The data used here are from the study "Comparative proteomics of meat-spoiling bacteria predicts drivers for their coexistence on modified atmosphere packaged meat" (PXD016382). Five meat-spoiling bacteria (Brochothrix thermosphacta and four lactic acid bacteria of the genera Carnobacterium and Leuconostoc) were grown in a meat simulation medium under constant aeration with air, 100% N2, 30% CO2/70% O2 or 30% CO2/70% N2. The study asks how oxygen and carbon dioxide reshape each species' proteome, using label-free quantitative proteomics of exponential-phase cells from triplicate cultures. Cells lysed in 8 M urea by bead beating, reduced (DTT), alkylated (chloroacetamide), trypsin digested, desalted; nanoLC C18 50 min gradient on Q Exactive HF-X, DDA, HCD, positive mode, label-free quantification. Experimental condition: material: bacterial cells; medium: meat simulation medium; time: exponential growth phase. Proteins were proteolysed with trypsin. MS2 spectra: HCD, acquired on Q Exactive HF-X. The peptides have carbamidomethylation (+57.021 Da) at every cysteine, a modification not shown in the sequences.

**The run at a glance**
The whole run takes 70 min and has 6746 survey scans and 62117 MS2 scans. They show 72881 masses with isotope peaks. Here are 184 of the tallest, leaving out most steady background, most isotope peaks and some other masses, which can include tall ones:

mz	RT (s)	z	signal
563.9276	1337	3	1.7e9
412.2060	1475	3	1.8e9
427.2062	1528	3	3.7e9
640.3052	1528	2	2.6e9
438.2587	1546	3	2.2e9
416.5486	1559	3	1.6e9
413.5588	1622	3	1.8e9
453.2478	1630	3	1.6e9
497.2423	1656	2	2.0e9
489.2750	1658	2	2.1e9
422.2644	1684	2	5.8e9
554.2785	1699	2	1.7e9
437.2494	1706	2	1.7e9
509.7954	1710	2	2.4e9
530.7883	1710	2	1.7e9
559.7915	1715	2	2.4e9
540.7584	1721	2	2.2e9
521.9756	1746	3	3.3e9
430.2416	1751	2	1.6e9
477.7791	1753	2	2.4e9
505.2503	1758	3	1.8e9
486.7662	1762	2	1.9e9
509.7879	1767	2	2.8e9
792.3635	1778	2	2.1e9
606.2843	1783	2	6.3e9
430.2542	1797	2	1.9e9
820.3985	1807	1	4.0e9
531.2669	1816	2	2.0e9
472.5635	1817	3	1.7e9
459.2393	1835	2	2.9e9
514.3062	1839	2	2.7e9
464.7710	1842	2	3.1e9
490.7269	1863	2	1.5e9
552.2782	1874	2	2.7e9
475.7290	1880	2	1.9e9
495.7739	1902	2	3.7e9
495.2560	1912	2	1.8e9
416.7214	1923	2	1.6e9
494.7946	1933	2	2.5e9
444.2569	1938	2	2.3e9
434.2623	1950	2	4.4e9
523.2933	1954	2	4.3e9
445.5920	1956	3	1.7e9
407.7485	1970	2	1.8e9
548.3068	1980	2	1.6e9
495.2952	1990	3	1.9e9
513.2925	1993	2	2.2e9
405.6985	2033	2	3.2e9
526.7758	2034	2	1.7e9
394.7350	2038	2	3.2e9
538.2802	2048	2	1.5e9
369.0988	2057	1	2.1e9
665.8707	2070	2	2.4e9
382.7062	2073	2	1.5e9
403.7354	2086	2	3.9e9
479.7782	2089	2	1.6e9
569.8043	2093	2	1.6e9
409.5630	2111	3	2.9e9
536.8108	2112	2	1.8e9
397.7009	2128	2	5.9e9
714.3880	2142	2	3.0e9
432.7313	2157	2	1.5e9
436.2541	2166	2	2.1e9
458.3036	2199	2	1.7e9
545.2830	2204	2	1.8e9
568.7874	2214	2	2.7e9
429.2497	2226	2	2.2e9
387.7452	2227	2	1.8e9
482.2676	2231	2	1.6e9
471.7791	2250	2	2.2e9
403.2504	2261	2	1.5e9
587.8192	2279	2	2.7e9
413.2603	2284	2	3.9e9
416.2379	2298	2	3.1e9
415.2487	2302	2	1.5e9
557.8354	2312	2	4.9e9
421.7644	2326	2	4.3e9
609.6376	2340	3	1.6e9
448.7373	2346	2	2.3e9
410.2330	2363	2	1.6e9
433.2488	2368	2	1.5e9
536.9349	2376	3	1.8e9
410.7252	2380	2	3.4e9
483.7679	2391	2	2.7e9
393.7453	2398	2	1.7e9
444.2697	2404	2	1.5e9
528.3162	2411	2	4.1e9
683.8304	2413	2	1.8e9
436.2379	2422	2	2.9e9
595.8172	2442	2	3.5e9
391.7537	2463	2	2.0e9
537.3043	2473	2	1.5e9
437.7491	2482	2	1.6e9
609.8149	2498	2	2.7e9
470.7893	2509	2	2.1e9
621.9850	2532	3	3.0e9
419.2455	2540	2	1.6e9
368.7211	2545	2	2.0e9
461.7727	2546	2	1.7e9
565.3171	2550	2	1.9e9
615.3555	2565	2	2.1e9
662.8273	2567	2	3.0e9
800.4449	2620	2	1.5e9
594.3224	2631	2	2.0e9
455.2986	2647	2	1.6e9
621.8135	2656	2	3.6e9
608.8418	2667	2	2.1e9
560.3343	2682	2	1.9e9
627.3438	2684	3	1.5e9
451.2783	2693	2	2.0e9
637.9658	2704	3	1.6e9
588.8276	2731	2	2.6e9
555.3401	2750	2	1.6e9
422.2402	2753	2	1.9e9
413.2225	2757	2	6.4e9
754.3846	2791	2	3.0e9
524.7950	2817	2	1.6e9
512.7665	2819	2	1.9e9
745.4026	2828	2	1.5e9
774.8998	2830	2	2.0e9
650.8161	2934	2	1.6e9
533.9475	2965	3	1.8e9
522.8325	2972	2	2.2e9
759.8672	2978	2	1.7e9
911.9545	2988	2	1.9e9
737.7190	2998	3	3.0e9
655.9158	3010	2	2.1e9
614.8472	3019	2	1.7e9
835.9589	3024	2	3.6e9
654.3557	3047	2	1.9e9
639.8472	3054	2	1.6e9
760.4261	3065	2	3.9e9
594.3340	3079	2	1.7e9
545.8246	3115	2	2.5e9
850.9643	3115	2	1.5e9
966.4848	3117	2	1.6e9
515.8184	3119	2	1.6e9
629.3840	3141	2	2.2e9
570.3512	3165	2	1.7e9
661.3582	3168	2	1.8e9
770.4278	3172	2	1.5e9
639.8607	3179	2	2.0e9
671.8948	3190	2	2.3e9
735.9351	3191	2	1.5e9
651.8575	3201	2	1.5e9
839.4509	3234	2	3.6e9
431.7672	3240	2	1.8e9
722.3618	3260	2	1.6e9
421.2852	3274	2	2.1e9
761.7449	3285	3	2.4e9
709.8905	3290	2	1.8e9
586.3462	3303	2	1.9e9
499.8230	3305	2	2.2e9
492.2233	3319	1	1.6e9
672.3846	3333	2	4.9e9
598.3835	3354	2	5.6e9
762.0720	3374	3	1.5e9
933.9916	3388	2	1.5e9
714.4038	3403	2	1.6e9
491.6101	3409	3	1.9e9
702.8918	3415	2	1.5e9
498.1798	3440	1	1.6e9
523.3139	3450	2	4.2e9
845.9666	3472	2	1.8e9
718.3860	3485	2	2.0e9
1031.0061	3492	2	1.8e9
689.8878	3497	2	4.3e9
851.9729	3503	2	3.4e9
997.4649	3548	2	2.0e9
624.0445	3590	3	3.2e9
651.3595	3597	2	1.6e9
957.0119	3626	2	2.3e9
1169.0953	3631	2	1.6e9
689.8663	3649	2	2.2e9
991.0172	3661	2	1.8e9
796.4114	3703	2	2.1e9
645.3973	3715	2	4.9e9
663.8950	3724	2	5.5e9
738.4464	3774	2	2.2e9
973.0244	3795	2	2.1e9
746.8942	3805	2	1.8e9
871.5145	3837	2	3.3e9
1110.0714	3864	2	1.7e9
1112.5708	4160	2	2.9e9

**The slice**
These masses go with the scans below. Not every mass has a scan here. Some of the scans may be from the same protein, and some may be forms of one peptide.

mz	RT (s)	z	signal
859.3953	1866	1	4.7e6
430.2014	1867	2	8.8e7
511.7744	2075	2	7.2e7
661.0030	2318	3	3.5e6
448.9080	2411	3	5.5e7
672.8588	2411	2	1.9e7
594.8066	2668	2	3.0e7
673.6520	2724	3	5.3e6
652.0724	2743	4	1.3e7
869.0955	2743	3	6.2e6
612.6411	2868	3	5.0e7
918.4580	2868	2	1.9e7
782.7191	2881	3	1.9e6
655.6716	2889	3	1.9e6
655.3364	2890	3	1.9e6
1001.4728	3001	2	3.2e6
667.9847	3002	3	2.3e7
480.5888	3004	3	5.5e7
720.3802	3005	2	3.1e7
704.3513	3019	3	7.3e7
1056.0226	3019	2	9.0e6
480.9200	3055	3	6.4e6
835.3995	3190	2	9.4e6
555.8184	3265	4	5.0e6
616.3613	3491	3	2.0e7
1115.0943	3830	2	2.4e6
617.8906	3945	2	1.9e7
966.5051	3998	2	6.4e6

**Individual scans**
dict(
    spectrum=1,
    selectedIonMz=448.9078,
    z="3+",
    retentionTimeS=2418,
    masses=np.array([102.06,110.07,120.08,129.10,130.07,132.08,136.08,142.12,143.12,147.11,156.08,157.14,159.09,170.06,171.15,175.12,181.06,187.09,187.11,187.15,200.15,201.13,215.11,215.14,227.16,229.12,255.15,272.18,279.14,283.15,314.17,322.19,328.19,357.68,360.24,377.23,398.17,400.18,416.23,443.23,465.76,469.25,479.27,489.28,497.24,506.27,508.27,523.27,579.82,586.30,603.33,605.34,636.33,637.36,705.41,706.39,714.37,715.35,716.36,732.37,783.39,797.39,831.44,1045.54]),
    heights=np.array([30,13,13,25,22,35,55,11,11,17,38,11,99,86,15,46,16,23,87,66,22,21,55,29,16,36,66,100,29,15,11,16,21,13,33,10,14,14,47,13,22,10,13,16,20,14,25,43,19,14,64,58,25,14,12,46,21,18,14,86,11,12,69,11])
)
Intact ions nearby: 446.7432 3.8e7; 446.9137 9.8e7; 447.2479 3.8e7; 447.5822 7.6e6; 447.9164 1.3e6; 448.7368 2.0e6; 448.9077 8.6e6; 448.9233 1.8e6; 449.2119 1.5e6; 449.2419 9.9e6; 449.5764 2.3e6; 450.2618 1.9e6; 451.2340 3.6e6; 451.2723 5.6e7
What it could be: {"WIDVVENEGKR": "confident, 99%"}
Peaks accounted for:
Imm-E 102.06
Imm-W 159.09
y1 175.12
a2 272.18
int. DVV 314.17
int. IDV 328.19
y6-H2O++ 357.68
y3 360.24
y7++ 416.23
p-NH3+++ 443.23
y8++ 465.76
y4 489.28
y9++ 523.27
y10++ 579.82
y5-NH3 586.30
y5 603.33
y6-NH3 715.35
y6 732.37
y7 831.44
y9 1045.54

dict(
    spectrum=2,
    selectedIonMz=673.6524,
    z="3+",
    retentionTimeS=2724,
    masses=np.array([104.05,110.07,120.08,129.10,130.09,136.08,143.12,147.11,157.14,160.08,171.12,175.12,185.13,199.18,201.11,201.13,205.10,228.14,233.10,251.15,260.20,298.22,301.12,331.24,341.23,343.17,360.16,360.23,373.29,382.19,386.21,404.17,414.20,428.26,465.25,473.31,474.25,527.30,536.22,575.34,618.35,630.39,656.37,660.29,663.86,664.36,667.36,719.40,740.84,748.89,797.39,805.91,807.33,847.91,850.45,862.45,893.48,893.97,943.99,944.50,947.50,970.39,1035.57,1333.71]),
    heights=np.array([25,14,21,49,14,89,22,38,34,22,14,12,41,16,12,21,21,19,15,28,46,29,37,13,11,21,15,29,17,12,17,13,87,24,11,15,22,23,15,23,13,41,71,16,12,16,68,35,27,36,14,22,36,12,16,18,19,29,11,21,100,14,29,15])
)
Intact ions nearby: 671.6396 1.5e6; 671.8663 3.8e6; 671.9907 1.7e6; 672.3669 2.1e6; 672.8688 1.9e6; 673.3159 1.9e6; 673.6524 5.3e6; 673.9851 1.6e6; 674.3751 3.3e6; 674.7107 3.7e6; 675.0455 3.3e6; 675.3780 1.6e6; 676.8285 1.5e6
What it could be: {"LHMYDM(ox)YTPMTGEATIK picked at isotope +1": "confident, 98%"}
Peaks accounted for:
Imm-M 104.05
Imm-H 110.07
y1-H2O 129.10
y1-NH3 130.09
Imm-Y 136.08
y1 147.11
b2 251.15
y2 260.20
b3 382.19
b6++ 404.17
y9-H2O++ 465.25
y9++ 474.25
b8++ 536.22
y6 618.35
b5 660.29
y7 719.40
b6 807.33
y8 850.45
y9 947.50
b7 970.39

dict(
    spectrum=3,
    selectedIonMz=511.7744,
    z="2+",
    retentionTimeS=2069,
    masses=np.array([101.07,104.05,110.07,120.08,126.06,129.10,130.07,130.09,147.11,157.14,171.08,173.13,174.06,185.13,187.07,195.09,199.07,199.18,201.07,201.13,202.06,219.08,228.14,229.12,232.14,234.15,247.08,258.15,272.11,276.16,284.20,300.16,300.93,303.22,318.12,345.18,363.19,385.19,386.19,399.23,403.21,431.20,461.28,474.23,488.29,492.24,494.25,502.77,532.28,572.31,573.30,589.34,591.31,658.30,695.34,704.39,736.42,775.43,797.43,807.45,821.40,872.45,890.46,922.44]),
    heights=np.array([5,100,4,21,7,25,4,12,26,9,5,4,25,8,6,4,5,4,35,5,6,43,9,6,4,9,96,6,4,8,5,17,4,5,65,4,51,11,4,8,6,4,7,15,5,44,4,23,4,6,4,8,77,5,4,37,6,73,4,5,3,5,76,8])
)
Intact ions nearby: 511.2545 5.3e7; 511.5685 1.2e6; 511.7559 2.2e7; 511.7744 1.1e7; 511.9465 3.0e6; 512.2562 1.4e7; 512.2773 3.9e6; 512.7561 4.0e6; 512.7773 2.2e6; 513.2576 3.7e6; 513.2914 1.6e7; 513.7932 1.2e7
What it could be: {"QSAFQNLSK": "fairly confident, 90%"}
Peaks accounted for:
a1 101.07
Imm-F 120.08
y1-H2O 129.10
y1-NH3 130.09
y1 147.11
b2-NH3 199.07
y2 234.15
y4 461.28
p-H2O++ 502.77
y5-NH3 572.31
y5 589.34
b6-H2O 658.30
y6 736.42
y7 807.45
Probable co-eluting peptide: MDALVESEK (2+), giving b2 247.08, y2 276.16, b3 318.12, y3 363.19, b4 431.20, y4 492.24, y5 591.31, y6 704.39, y7 775.43, y8 890.46

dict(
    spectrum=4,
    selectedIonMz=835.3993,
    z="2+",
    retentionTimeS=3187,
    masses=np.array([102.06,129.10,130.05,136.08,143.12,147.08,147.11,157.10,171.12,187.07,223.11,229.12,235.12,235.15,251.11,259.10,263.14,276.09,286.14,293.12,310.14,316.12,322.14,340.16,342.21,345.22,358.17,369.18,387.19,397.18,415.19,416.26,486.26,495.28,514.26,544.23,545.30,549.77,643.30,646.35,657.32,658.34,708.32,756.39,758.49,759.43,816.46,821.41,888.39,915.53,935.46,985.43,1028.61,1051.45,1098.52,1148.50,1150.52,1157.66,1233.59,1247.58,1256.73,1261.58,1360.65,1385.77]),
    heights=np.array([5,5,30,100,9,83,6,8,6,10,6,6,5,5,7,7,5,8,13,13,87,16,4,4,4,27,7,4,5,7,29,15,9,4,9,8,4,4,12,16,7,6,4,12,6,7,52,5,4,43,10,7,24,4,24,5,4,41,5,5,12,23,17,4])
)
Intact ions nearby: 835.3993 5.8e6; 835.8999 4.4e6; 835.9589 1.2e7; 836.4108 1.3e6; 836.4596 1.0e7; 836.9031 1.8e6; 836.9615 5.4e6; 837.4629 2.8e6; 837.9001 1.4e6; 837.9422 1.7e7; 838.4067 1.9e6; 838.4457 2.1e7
What it could be: {"IPHFYYNYYVYQ": "confident, 99%"}
Peaks accounted for:
y1-NH3 130.05
Imm-Y 136.08
y1 147.08
int. PH 235.12
int. YV-CO 235.15
int. YV 263.14
y2-NH3 293.12
y2 310.14
b4 495.28
b8++ 549.77
b5 658.34
int. PHFYY 708.32
b6 821.41
b7 935.46
b8 1098.52
a9 1233.59
b9 1261.58
b10 1360.65

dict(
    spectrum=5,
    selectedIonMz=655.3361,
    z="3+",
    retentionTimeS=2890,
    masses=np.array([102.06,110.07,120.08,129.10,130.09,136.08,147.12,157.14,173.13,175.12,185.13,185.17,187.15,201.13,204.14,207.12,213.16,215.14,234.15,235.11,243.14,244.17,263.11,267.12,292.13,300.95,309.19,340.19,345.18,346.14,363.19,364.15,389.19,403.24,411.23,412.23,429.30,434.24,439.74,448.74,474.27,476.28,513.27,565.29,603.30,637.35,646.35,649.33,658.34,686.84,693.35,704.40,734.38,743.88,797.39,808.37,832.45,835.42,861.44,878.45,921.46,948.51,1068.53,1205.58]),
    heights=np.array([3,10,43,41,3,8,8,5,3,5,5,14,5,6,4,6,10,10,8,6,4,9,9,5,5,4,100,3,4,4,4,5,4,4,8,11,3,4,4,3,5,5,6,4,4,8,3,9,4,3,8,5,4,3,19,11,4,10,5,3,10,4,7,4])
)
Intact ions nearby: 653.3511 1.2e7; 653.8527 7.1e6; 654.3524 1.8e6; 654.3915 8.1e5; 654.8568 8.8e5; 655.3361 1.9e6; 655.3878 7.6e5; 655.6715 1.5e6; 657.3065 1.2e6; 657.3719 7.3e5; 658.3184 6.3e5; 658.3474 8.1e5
What it could be: {"ELKPYQHFIDQMTSAR": "confident, 99%"}
Peaks accounted for:
a1 102.06
Imm-H 110.07
Imm-F 120.08
Imm-Y 136.08
y1 175.12
a2 215.14
b2 243.14
int. PYQ 389.19
y4 434.24
b7-H2O++ 439.74
b7++ 448.74
y5 565.29
y10++ 603.30
p-H2O+++ 649.33
y6 693.35
y13++ 797.39
y7 808.37
y14++ 861.44
y8 921.46
y9 1068.53

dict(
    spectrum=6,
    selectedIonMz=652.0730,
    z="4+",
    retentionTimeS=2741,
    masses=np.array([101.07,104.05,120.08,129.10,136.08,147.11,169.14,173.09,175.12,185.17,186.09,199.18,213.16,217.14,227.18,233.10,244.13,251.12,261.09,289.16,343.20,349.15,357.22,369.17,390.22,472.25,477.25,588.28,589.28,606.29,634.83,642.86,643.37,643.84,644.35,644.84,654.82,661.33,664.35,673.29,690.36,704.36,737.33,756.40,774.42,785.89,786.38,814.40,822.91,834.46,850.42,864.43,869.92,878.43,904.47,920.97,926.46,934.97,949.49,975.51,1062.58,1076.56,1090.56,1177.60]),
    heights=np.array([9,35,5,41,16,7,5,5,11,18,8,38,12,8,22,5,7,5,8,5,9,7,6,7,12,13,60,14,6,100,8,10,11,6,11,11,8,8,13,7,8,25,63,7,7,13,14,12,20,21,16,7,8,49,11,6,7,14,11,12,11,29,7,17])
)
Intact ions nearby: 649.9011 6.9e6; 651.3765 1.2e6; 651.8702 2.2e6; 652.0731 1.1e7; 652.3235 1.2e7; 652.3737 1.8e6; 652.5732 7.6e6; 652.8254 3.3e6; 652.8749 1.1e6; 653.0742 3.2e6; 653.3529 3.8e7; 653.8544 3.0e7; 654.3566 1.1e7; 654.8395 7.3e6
What it could be: {"DEKGENIQLSHGVYGQLMESTNR": "confident, 99%"}
Peaks accounted for:
Imm-Q 101.07
Imm-M 104.05
Imm-Y 136.08
y1 175.12
int. GQ 186.09
int. ME-CO 233.10
int. ME 261.09
y2 289.16
int. YGQ 349.15
y6++ 369.17
y3 390.22
y4 477.25
y5-H2O 588.28
y5 606.29
b12++ 654.82
b6 673.29
b13++ 704.36
y6 737.33
b14++ 785.89
b15++ 814.40
y7 850.42
b16-NH3++ 869.92
b16++ 878.43
b17-NH3++ 926.46
b17++ 934.97

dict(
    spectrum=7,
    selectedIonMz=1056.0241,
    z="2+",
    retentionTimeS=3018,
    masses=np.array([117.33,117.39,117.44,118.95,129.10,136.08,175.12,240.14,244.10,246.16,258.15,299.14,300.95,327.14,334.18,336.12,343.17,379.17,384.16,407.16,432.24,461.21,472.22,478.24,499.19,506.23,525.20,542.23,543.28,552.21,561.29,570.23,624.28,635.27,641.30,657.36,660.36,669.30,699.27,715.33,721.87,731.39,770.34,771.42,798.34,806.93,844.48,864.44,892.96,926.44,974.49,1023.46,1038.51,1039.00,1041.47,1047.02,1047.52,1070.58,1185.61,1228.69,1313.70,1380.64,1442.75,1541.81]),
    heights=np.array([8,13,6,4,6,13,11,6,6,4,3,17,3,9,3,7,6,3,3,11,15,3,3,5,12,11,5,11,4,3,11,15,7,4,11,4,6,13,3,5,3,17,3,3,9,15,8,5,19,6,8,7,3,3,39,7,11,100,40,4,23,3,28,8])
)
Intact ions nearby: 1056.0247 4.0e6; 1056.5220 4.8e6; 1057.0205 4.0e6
What it could be: {"YYGDAVEKDPEIAVEWAR": "confident, 99%"}
Peaks accounted for:
Imm-Y 136.08
y1 175.12
int. EK-H2O 240.14
int. GDA 244.10
y2 246.16
int. EK 258.15
a2 299.14
b2 327.14
int. YGD 336.12
int. GDAV 343.17
b3 384.16
int. YGDA 407.16
y3 432.24
b4 499.19
a5 542.23
b5-H2O 552.21
y4 561.29
b5 570.23
a6 641.30
y11++ 657.36
y5 660.36
b6 669.30
y12++ 721.87
y6 731.39
a7 770.34
y13++ 771.42
b7 798.34
y14++ 806.93
y7 844.48
y15++ 864.44
y16++ 892.96
b8 926.44
y17++ 974.49
b9-H2O 1023.46
b9 1041.47
p-H2O++ 1047.02
p-NH3++ 1047.52
y9 1070.58
y10 1185.61
y11 1313.70
b12 1380.64
y12 1442.75
y13 1541.81

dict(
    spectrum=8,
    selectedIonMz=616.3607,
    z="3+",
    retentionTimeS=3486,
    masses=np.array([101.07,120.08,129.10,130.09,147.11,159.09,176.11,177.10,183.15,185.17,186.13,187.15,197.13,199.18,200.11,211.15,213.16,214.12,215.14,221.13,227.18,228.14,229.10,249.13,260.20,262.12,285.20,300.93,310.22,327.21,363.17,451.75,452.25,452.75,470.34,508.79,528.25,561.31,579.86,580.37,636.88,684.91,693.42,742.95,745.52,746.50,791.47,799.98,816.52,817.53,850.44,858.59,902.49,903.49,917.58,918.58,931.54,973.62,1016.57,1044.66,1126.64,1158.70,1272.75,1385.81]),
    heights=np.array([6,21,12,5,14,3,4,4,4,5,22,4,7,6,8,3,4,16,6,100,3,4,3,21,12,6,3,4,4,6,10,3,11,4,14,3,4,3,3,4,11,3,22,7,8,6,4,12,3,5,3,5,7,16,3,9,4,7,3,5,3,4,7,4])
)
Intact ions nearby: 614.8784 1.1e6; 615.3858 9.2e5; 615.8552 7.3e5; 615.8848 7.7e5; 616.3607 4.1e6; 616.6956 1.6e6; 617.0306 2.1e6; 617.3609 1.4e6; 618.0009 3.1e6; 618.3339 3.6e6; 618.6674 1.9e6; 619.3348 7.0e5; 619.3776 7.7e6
What it could be: {"TFNVLNNADIKFPIIK": "confident, 99%"}
Peaks accounted for:
Imm-F 120.08
y1-H2O 129.10
y1-NH3 130.09
y1 147.11
int. PI-CO 183.15
int. VL-CO 185.17
int. NV-CO 186.13
y3++ 187.15
int. II-CO 199.18
int. PI 211.15
int. VL 213.16
int. NV 214.12
a2 221.13
int. II 227.18
int. LN 228.14
b2 249.13
y2 260.20
int. FN 262.12
int. NVL 327.21
b3 363.17
y4 470.34
y10++ 579.86
y11++ 636.88
y12-NH3++ 684.91
y12++ 693.42
y13++ 742.95
y14-NH3++ 791.47
y14++ 799.98
y7 858.59
y8 973.62
y9 1044.66
y10 1158.70
y11 1272.75

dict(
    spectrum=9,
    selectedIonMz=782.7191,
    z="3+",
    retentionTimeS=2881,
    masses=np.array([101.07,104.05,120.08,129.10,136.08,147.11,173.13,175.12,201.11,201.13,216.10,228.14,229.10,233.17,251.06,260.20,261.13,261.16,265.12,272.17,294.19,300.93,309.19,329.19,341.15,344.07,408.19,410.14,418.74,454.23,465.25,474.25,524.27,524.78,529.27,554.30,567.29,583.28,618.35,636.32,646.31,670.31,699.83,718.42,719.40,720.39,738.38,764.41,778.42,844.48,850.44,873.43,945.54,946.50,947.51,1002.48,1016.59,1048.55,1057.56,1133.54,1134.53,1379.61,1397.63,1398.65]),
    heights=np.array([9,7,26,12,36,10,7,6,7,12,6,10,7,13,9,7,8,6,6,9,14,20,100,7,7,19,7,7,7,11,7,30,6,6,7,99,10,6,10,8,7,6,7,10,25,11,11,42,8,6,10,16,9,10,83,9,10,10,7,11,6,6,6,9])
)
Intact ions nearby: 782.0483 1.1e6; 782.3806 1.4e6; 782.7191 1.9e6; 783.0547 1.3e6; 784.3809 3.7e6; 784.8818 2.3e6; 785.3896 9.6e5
What it could be: {"VDKLHMYDMYTPMTGEATIK picked at isotope +2": "fairly confident, 90%"}
Peaks accounted for:
Imm-M 104.05
y1-H2O 129.10
Imm-Y 136.08
y1 147.11
y2 260.20
y9-H2O++ 465.25
y9++ 474.25
y10++ 524.78
y6 618.35
y7 719.40
y8 850.44
y9 947.51
b8 1002.48
y10 1048.55
b11 1397.63

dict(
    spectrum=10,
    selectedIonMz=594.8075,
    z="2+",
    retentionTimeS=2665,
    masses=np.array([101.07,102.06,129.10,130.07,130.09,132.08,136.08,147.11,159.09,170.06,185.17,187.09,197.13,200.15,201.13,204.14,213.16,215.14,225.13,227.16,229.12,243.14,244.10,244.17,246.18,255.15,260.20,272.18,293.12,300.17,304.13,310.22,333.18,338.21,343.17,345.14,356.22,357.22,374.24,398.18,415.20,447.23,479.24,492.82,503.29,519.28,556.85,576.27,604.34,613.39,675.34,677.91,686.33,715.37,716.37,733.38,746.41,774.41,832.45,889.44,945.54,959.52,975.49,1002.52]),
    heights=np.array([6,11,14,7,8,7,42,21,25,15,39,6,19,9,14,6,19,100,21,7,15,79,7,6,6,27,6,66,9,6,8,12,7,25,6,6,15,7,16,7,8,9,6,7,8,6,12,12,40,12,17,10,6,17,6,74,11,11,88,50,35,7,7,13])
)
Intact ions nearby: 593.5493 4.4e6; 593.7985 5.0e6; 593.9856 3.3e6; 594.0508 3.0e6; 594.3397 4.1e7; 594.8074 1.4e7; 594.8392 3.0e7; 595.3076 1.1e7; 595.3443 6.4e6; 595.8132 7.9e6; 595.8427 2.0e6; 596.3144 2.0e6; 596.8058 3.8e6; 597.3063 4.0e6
Against scan 1, this peptide measures about 156.10 Da lighter. Shifted by that mass: scan 1's y3 to 204.14 (y2 here), y4 to 333.18 (y3 here), y5 to 447.23 (y4 here), y6 to 576.27 (y5 here), y7 to 675.34 (y6 here).
What it could be: {"WIDVVENEGK": "confident, 99%"}
Peaks accounted for:
Imm-E 102.06
y1-H2O 129.10
y1-NH3 130.09
y1 147.11
Imm-W 159.09
y2 204.14
a2 272.18
b2 300.17
y3 333.18
int. VEN 343.17
b3 415.20
y4 447.23
y5 576.27
y6 675.34
y7 774.41
y8 889.44
y9 1002.52
Probable co-eluting peptide: ELIVETENLK (2+), giving b2 243.14, y2 260.20, b3 356.22, y3 374.24, y4 503.29, y5 604.34, y6 733.38, y7 832.45, y8 945.54

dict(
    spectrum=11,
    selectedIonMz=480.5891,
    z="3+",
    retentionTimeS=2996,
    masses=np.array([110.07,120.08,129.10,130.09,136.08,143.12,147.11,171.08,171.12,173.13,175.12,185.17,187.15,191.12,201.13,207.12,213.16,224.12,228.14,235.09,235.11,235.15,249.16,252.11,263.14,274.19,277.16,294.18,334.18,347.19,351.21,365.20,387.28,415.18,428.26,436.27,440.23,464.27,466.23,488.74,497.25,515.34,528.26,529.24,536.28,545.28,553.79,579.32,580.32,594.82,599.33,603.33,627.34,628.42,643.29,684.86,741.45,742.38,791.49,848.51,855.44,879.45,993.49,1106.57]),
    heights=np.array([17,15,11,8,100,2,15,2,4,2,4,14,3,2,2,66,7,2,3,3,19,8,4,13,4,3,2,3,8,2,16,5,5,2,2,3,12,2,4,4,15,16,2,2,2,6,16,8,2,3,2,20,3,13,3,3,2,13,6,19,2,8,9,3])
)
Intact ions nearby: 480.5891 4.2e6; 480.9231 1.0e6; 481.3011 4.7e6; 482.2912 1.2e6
What it could be: {"AYVLNHYLDGFK": "confident, 99%"}
Peaks accounted for:
Imm-H 110.07
Imm-F 120.08
y1-H2O 129.10
y1-NH3 130.09
Imm-Y 136.08
y1 147.11
int. VL-CO 185.17
a2 207.12
int. VL 213.16
int. NH-CO 224.12
int. LN 228.14
b2 235.11
int. YV-CO 235.15
int. NH 252.11
int. YV 263.14
y2-NH3 277.16
y2 294.18
b3 334.18
y3 351.21
int. LNH 365.20
int. NHY 415.18
y7++ 440.23
int. VLNH 464.27
y4 466.23
y8-NH3++ 488.74
y8++ 497.25
int. LNHY 528.26
int. HYLD 529.24
b9-H2O++ 536.28
b9++ 545.28
y9++ 553.79
y5 579.32
y10-NH3++ 594.82
y10++ 603.33
y11++ 684.86
y6 742.38
y7 879.45
y8 993.49
y9 1106.57
Probable co-eluting peptide: LGYLQIVR (2+), giving b2 171.12, y1 175.12, y2 274.19, y3 387.28, y4 515.34, y5 628.42, y6 791.49, y7 848.51

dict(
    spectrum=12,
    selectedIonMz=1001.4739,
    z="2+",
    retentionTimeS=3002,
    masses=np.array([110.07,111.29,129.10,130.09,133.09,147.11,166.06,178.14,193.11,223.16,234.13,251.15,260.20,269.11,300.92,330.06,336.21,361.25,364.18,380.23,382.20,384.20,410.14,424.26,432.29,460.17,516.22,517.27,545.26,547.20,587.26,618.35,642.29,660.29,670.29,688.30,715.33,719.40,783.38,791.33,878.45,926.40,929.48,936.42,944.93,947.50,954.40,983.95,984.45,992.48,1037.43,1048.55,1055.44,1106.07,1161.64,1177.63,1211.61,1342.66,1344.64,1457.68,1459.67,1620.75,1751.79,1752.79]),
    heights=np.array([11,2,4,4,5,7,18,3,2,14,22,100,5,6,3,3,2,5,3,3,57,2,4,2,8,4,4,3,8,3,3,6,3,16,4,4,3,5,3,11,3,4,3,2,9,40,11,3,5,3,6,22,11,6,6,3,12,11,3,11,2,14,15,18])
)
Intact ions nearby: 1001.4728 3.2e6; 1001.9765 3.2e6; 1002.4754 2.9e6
What it could be: {"LHMYDMYTPMTGEATIK": "confident, 99%"}
Peaks accounted for:
Imm-H 110.07
y1-H2O 129.10
y1-NH3 130.09
y1 147.11
a2 223.16
b2 251.15
y2 260.20
int. HM 269.11
y3 361.25
b3-H2O 364.18
b3 382.20
int. MYD 410.14
y4 432.29
int. PMTGE 516.22
a4 517.27
b4 545.26
int. HMYD 547.20
int. PMTGEA 587.26
y6 618.35
b5 660.29
y7 719.40
b6 791.33
a7 926.40
y9-H2O 929.48
y16-NH3++ 936.42
y16++ 944.93
y9 947.50
b7 954.40
b8-H2O 1037.43
y10 1048.55
b8 1055.44
y11 1211.61
y12 1342.66
y13 1457.68
y14 1620.75
y15 1751.79
y15 13C 1752.79

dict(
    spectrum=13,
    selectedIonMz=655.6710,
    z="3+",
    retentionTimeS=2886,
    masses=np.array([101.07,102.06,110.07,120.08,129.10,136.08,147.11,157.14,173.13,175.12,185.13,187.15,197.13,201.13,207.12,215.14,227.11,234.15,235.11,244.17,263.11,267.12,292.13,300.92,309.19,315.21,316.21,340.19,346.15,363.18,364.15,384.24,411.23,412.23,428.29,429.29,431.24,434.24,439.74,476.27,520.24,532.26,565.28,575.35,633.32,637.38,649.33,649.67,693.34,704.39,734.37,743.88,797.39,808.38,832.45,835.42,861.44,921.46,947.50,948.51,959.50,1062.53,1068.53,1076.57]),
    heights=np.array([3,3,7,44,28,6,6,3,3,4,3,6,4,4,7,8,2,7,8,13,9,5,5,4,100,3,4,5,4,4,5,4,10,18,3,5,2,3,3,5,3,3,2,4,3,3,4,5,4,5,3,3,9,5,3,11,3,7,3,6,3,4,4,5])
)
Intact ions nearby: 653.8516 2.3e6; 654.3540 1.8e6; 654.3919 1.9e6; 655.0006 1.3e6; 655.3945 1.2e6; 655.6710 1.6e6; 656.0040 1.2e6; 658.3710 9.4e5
What it could be: {"ELKPYQHFIDQMTSAR picked at isotope +1": "confident, 98%"}
Peaks accounted for:
Imm-Q 101.07
a1 102.06
Imm-H 110.07
Imm-F 120.08
Imm-Y 136.08
y1 175.12
a2 215.14
y4 434.24
b7-H2O++ 439.74
y5 565.28
p-H2O+++ 649.33
p-H2O+++ 13C 649.67
y6 693.34
y13++ 797.39
y7 808.38
y14++ 861.44
y8 921.46
y9 1068.53

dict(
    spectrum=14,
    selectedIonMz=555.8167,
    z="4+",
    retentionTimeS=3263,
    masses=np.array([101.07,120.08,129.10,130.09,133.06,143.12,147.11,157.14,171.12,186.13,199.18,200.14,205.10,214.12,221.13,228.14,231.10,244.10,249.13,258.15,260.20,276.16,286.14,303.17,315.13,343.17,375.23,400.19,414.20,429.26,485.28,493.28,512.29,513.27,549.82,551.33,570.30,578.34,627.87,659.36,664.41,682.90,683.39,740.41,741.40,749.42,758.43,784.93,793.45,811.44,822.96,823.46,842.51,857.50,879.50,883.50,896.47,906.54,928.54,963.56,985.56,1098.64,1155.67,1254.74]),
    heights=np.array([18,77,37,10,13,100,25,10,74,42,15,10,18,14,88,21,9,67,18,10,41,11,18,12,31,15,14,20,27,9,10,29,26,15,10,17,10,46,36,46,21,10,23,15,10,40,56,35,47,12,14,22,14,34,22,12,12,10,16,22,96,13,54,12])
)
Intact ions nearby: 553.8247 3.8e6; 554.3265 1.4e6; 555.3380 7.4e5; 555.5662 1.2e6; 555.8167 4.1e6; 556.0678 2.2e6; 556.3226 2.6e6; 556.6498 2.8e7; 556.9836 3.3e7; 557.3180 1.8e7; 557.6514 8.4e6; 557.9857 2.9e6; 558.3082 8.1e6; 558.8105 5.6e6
What it could be: {"TFNVLNNADIKFPIIKDEK picked at isotope +1": "fairly confident, 90%"}
Peaks accounted for:
Imm-F 120.08
y1-H2O 129.10
y1-NH3 130.09
y1 147.11
a2 221.13
b2 249.13
y2-H2O 258.15
y2 276.16
y14++ 822.96
y14++ 13C 823.46
y7 842.51
y15++ 879.50

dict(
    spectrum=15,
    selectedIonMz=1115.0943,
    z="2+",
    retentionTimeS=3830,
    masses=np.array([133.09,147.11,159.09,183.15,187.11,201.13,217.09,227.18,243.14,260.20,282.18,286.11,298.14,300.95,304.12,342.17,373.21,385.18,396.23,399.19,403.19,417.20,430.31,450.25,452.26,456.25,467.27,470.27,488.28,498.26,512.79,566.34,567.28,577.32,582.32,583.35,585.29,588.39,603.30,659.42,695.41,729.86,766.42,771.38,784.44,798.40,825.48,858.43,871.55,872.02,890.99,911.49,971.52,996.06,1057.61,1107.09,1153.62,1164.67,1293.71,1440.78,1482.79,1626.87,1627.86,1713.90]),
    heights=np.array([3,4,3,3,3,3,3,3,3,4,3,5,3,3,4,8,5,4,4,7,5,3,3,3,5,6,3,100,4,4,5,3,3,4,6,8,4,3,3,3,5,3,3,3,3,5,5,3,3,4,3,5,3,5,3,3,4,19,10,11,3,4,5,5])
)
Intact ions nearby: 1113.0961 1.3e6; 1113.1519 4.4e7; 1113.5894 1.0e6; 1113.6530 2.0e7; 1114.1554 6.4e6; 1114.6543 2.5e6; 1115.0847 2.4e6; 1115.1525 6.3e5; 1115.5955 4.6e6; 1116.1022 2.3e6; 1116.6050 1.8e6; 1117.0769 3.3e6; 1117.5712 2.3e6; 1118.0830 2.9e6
What it could be: {"VSESLSWFEPEILEIPPEK": "fairly confident, 90%"}
Peaks accounted for:
y1 147.11
Imm-W 159.09
b2 187.11
int. SL 201.13
int. SE 217.09
int. IL 227.18
int. EI 243.14
int. SES-H2O 286.11
b3-H2O 298.14
int. SES 304.12
y3 373.21
b4-H2O 385.18
b4 403.19
int. SESL 417.20
y4-H2O 452.26
y4 470.27
b5-H2O 498.26
int. PEILE 582.32
y5 583.35
b6 603.30
int. PEILEI 695.41
b7-H2O 771.38
y7 825.48
y10 1164.67
y11 1293.71
y12 1440.78
y13 1626.87
y13 13C 1627.86
y14 1713.90

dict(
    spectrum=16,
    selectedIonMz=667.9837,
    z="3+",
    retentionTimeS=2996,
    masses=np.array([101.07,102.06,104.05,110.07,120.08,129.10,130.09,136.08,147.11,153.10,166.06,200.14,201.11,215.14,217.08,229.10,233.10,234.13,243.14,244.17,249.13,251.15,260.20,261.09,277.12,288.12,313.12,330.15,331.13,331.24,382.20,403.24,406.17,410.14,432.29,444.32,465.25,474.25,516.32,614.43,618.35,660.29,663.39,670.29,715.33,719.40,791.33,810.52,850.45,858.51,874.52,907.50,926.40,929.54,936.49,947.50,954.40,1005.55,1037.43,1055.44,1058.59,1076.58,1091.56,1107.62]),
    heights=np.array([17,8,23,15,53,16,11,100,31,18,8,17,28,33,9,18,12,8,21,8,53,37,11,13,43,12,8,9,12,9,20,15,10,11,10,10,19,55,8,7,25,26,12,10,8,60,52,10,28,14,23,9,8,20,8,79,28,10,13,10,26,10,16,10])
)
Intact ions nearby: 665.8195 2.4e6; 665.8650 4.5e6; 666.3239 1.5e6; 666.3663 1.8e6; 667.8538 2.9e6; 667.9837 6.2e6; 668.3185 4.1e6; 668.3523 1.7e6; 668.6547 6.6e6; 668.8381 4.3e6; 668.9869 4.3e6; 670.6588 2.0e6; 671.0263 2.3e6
Same neutral mass as scan 12, in a different charge state and at about the same time. The peaks in common include scan 12's b7, b8, y1, y2, y4, y6, y7 and y9.
What it could be: {"LHMYDMYTPMTGEATIK": "confident, 99%"}
Peaks accounted for:
Imm-E 102.06
Imm-M 104.05
Imm-H 110.07
y1-H2O 129.10
y1-NH3 130.09
Imm-Y 136.08
y1 147.11
int. PM-CO 201.11
int. TI 215.14
int. PM 229.10
int. MT 233.10
b2 251.15
y2 260.20
int. TGE 288.12
int. TPM 330.15
b3 382.20
int. MYD 410.14
y4 432.29
y9-H2O++ 465.25
y9++ 474.25
y6 618.35
b5 660.29
y7 719.40
b6 791.33
y8 850.45
a7 926.40
y9 947.50
b7 954.40
b8-H2O 1037.43
b8 1055.44
Probable co-eluting peptide: FEEADEAVLAIK (2+), giving b2 277.12, y3 331.24, b3 406.17, y4 444.32, y6 614.43, y9 929.54, y10 1058.59

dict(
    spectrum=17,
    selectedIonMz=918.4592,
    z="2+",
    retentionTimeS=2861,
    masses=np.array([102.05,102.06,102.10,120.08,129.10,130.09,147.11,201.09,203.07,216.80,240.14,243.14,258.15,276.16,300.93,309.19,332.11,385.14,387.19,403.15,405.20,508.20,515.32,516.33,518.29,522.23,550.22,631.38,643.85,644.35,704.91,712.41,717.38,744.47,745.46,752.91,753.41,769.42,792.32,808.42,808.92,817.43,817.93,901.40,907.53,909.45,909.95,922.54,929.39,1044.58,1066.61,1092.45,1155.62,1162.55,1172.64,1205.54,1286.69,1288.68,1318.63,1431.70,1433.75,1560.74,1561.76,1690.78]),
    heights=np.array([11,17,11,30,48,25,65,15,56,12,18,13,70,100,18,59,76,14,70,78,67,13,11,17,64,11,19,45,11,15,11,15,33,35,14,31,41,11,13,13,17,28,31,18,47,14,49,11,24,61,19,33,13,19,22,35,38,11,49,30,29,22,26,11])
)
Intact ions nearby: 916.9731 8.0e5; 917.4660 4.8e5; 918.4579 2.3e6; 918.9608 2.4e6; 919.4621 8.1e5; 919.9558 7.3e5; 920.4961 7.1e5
What it could be: {"SDEAFNQHYLLLEEK": "confident, 99%"}
Peaks accounted for:
Imm-E 102.06
Imm-F 120.08
y1-H2O 129.10
y1-NH3 130.09
y1 147.11
int. EA 201.09
b2 203.07
int. LE 243.14
y2-H2O 258.15
y2 276.16
b3 332.11
b4-H2O 385.14
y3-H2O 387.19
b4 403.15
y3 405.20
y4 518.29
a5 522.23
b5 550.22
y5 631.38
y10++ 643.85
y10++ 13C 644.35
y11++ 717.38
y12++ 752.91
y12++ 13C 753.41
b7 792.32
y13-H2O++ 808.42
y13-NH3++ 808.92
y13++ 817.43
y13++ 13C 817.93
y7 907.53
p-H2O++ 909.45
p-NH3++ 909.95
b8 929.39
y8 1044.58
b9 1092.45
y9-NH3 1155.62
y9 1172.64
b10 1205.54
y10 1286.69
b11 1318.63
b12 1431.70
y11 1433.75
b13 1560.74
b13 13C 1561.76

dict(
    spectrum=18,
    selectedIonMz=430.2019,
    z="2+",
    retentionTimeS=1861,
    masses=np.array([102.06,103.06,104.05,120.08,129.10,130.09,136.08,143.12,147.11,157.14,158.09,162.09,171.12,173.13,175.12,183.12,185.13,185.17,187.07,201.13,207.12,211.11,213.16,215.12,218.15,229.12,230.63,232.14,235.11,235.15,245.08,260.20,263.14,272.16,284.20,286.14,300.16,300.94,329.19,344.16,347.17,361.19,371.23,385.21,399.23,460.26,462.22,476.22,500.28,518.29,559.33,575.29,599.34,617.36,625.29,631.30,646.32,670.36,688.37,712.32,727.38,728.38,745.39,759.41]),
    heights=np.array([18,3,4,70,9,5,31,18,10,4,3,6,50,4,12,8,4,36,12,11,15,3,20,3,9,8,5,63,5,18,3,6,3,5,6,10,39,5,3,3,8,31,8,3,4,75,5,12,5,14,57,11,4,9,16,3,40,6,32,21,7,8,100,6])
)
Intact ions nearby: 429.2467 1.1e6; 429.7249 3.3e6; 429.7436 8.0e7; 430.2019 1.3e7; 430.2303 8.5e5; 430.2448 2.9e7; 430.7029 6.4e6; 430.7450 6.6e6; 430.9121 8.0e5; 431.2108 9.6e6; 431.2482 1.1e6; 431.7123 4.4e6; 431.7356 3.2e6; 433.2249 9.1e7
What it could be: {"FSYDEAK": "confident, 98%"}
Peaks accounted for:
Imm-E 102.06
Imm-F 120.08
y1-H2O 129.10
y1-NH3 130.09
Imm-Y 136.08
y1 147.11
y2-NH3 201.13
a2 207.12
y2 218.15
b2 235.11
y3-H2O 329.19
y4 462.22
y5 625.29
y6 712.32
Probable co-eluting peptide: LGEVVEGR (2+), giving b2 171.12, y1 175.12, y2 232.14, b3 300.16, y3 361.19, b4 399.23, y4 460.26, y5 559.33, y6 688.37, y7 745.39

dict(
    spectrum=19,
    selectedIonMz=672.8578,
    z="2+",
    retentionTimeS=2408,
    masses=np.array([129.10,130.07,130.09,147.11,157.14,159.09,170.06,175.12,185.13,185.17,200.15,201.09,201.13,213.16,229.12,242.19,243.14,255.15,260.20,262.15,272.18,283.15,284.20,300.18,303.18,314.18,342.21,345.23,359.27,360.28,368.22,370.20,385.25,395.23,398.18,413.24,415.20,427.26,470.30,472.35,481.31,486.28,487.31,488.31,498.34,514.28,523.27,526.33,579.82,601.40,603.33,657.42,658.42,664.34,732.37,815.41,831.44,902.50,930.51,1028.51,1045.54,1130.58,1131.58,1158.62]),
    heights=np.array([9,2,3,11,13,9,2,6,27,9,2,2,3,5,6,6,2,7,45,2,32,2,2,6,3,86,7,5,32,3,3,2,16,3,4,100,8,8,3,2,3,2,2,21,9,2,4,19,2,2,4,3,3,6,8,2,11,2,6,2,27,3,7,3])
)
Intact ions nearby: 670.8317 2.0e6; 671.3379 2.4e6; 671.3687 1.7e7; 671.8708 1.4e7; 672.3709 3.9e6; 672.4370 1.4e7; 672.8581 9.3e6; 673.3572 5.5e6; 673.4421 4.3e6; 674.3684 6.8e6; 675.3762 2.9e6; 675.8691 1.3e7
The same neutral mass as scan 1, at another charge and at about the same time. Shared peaks include that scan's y1, y5, y6, y7, y9, y9++ and y10++.
What it could be: {"WIDVVENEGKR": "confident, 99%"}
Peaks accounted for:
Imm-W 159.09
y1 175.12
a2 272.18
b2 300.18
int. DVV 314.18
b3 415.20
int. IDVV 427.26
a4 486.28
b4 514.28
y9++ 523.27
y10++ 579.82
y5 603.33
p-NH3++ 664.34
y6 732.37
y7 831.44
y8 930.51
y9-NH3 1028.51
y9 1045.54
y10 1158.62

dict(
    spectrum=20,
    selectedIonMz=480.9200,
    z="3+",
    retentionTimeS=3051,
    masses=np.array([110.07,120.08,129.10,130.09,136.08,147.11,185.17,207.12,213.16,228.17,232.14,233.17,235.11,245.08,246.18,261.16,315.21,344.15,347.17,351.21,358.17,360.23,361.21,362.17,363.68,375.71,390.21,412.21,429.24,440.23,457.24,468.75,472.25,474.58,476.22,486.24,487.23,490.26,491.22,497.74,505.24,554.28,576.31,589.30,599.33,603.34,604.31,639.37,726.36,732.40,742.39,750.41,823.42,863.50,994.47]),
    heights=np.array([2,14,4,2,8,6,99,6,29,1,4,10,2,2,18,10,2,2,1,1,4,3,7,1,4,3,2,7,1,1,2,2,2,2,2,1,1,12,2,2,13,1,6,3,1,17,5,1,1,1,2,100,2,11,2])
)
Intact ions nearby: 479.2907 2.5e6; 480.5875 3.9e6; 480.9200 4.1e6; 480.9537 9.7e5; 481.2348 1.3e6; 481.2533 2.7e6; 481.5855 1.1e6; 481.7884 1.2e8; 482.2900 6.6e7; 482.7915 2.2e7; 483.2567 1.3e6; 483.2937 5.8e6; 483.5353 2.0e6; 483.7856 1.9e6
Relative to scan 11, the neutral mass is about 0.99 Da heavier. The peaks in common include that scan's y1, y3, y6 and y7++. Moved by the same mass, divided by the ion's charge: that scan's y8 to 994.47, y8++ to 497.74, y9++ to 554.28.
What it could be: {"AYVLN(deam)HYLDGFK": "fairly confident, 85%"}
Peaks accounted for:
Imm-H 110.07
Imm-F 120.08
y1-H2O 129.10
y1-NH3 130.09
Imm-Y 136.08
y1 147.11
a2 207.12
y3 351.21
y7++ 440.23
y11+++ 457.24
y8++ 497.74
y9++ 554.28
y6 742.39
y8 994.47

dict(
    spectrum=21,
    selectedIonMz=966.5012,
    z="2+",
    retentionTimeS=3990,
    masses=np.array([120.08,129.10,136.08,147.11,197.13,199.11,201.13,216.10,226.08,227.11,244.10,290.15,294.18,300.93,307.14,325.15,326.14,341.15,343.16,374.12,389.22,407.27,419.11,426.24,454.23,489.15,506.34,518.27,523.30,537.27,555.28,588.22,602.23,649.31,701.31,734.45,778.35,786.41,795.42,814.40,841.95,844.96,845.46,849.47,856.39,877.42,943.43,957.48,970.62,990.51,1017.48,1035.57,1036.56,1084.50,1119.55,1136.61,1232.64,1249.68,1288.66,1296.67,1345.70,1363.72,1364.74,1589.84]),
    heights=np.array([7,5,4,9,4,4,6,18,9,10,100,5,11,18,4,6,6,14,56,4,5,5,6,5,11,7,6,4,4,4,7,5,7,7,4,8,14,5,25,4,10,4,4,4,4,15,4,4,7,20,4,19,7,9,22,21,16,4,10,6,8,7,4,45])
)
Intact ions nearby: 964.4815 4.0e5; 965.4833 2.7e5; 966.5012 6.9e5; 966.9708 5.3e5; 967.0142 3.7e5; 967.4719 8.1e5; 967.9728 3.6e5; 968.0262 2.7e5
What it could be: {"NEVPENLTWDLDVIFK": "confident, 99%"}
Peaks accounted for:
Imm-F 120.08
y1-H2O 129.10
y1 147.11
int. VP 197.13
int. PE-CO 199.11
a2 216.10
b2-H2O 226.08
int. PE 227.11
b2 244.10
y2 294.18
b3-H2O 325.15
b3-NH3 326.14
int. PEN 341.15
b3 343.16
y3 407.27
int. PENL 454.23
y4 506.34
int. PENLT 555.28
y6 734.45
y13++ 795.42
y14++ 844.96
y14++ 13C 845.46
y7 849.47
y8 1035.57
y9 1136.61
y13 1589.84

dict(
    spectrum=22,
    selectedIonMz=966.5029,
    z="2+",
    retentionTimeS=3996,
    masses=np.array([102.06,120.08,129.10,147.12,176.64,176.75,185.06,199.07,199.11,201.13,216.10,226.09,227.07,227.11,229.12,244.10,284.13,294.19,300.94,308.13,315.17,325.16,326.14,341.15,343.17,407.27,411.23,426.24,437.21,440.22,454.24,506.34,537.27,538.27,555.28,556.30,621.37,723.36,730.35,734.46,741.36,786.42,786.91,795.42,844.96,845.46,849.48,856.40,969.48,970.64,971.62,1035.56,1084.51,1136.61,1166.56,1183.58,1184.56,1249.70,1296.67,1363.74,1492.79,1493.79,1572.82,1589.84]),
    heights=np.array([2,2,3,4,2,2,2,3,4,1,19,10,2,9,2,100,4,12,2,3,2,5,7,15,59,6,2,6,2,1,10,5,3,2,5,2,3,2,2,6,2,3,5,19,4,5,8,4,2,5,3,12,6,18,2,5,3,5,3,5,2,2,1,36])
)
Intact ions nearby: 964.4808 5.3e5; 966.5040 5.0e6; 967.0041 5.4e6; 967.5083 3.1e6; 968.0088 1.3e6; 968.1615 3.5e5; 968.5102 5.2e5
Same precursor as scan 21 and at about the same time. Recurring here: that scan's y4, y6, y7, y8, y9, y13, y13++ and y14++.
What it could be: {"NEVPENLTWDLDVIFK": "confident, 99%"}
Peaks accounted for:
Imm-E 102.06
Imm-F 120.08
y1-H2O 129.10
y1 147.12
int. PE-CO 199.11
int. EV-CO 201.13
a2 216.10
b2-H2O 226.09
b2-NH3 227.07
int. PE 227.11
int. EV 229.12
b2 244.10
y2 294.19
a3 315.17
b3-H2O 325.16
b3-NH3 326.14
int. PEN 341.15
b3 343.17
y3 407.27
b4 440.22
int. PENL 454.24
y4 506.34
int. PENLT 555.28
y5 621.37
y6 734.46
int. PENLTW 741.36
y13-H2O++ 786.42
y13-NH3++ 786.91
y13++ 795.42
y14++ 844.96
y14++ 13C 845.46
y7 849.48
y8 1035.56
y9 1136.61
y10 1249.70
y11 1363.74
y12 1492.79
y12 13C 1493.79
y13-NH3 1572.82
y13 1589.84

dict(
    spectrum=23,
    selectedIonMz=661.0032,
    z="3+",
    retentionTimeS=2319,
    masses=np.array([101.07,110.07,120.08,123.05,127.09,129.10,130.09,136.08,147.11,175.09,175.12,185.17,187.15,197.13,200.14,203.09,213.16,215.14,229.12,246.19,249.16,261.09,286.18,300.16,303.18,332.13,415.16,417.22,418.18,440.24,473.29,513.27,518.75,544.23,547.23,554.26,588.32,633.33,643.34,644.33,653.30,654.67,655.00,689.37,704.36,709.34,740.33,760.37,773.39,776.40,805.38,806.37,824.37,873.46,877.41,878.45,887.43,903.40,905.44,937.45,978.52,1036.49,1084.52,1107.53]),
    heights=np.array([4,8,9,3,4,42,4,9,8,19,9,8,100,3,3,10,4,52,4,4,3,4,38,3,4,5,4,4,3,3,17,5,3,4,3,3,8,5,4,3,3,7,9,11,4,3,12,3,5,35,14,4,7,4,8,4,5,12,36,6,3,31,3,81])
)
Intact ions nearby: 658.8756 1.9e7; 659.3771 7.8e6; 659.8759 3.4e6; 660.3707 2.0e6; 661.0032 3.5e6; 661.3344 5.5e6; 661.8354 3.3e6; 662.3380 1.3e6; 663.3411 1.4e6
What it could be: {"ELKPYQHFIDQM(ox)TSAR picked at isotope +1": "leaning, 80%"}
Peaks accounted for:
Imm-Q 101.07
Imm-H 110.07
Imm-F 120.08
Imm-Y 136.08
y1 175.12
a2 215.14
b8-H2O++ 513.27
p-H2O+++ 654.67
p-H2O+++ 13C 655.00
y6 709.34
y13-CH4SO++ 773.39
y13++ 805.38
y7 824.37
y8 937.45
y9 1084.52

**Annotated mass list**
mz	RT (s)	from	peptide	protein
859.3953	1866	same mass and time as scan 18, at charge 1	FSYDEAK	pepF
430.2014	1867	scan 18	FSYDEAK	pepF
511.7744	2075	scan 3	QSAFQNLSK	pepF
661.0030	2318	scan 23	ELKPYQHFIDQM(ox)TSAR picked at isotope +1 (uncertain)	pepF, if the peptide is right
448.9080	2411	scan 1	WIDVVENEGKR	pepF
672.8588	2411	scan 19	WIDVVENEGKR	pepF
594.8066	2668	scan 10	WIDVVENEGK	pepF
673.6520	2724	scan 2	LHMYDM(ox)YTPMTGEATIK picked at isotope +1	pepF
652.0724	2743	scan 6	DEKGENIQLSHGVYGQLMESTNR	pepF
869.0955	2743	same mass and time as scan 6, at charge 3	DEKGENIQLSHGVYGQLMESTNR	pepF
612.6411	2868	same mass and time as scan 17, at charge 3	SDEAFNQHYLLLEEK	pepF
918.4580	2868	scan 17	SDEAFNQHYLLLEEK	pepF
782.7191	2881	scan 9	VDKLHMYDMYTPMTGEATIK picked at isotope +2	pepF
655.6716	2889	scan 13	ELKPYQHFIDQMTSAR picked at isotope +1	pepF
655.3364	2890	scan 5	ELKPYQHFIDQMTSAR	pepF
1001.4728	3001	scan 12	LHMYDMYTPMTGEATIK	pepF
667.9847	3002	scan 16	LHMYDMYTPMTGEATIK	pepF
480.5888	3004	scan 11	AYVLNHYLDGFK	pepF
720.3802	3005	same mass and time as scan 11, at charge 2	AYVLNHYLDGFK	pepF
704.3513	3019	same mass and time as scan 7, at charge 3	YYGDAVEKDPEIAVEWAR	pepF
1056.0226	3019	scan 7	YYGDAVEKDPEIAVEWAR	pepF
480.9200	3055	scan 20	AYVLN(deam)HYLDGFK	pepF
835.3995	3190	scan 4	IPHFYYNYYVYQ	pepF
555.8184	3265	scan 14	TFNVLNNADIKFPIIKDEK picked at isotope +1	pepF
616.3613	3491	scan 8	TFNVLNNADIKFPIIK	pepF
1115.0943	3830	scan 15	VSESLSWFEPEILEIPPEK	pepF
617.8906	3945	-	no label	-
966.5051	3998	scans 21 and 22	NEVPENLTWDLDVIFK	pepF

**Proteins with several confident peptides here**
- Scans 1, 2, 3, 4, 5, 6, 7, 8, 9, 10, 11, 12, 13, 14, 15, 16, 17, 18, 19, 20, 21 and 22: 16 peptides of Oligopeptidase F (pepF, A0A5F0MEF8). These scans cover residues 11-41, 107-125, 135-150, 175-213, 217-225, 299-325, 351-361, 445-456 and 498-527 of its 602 residues. Scan 23 may belong here too.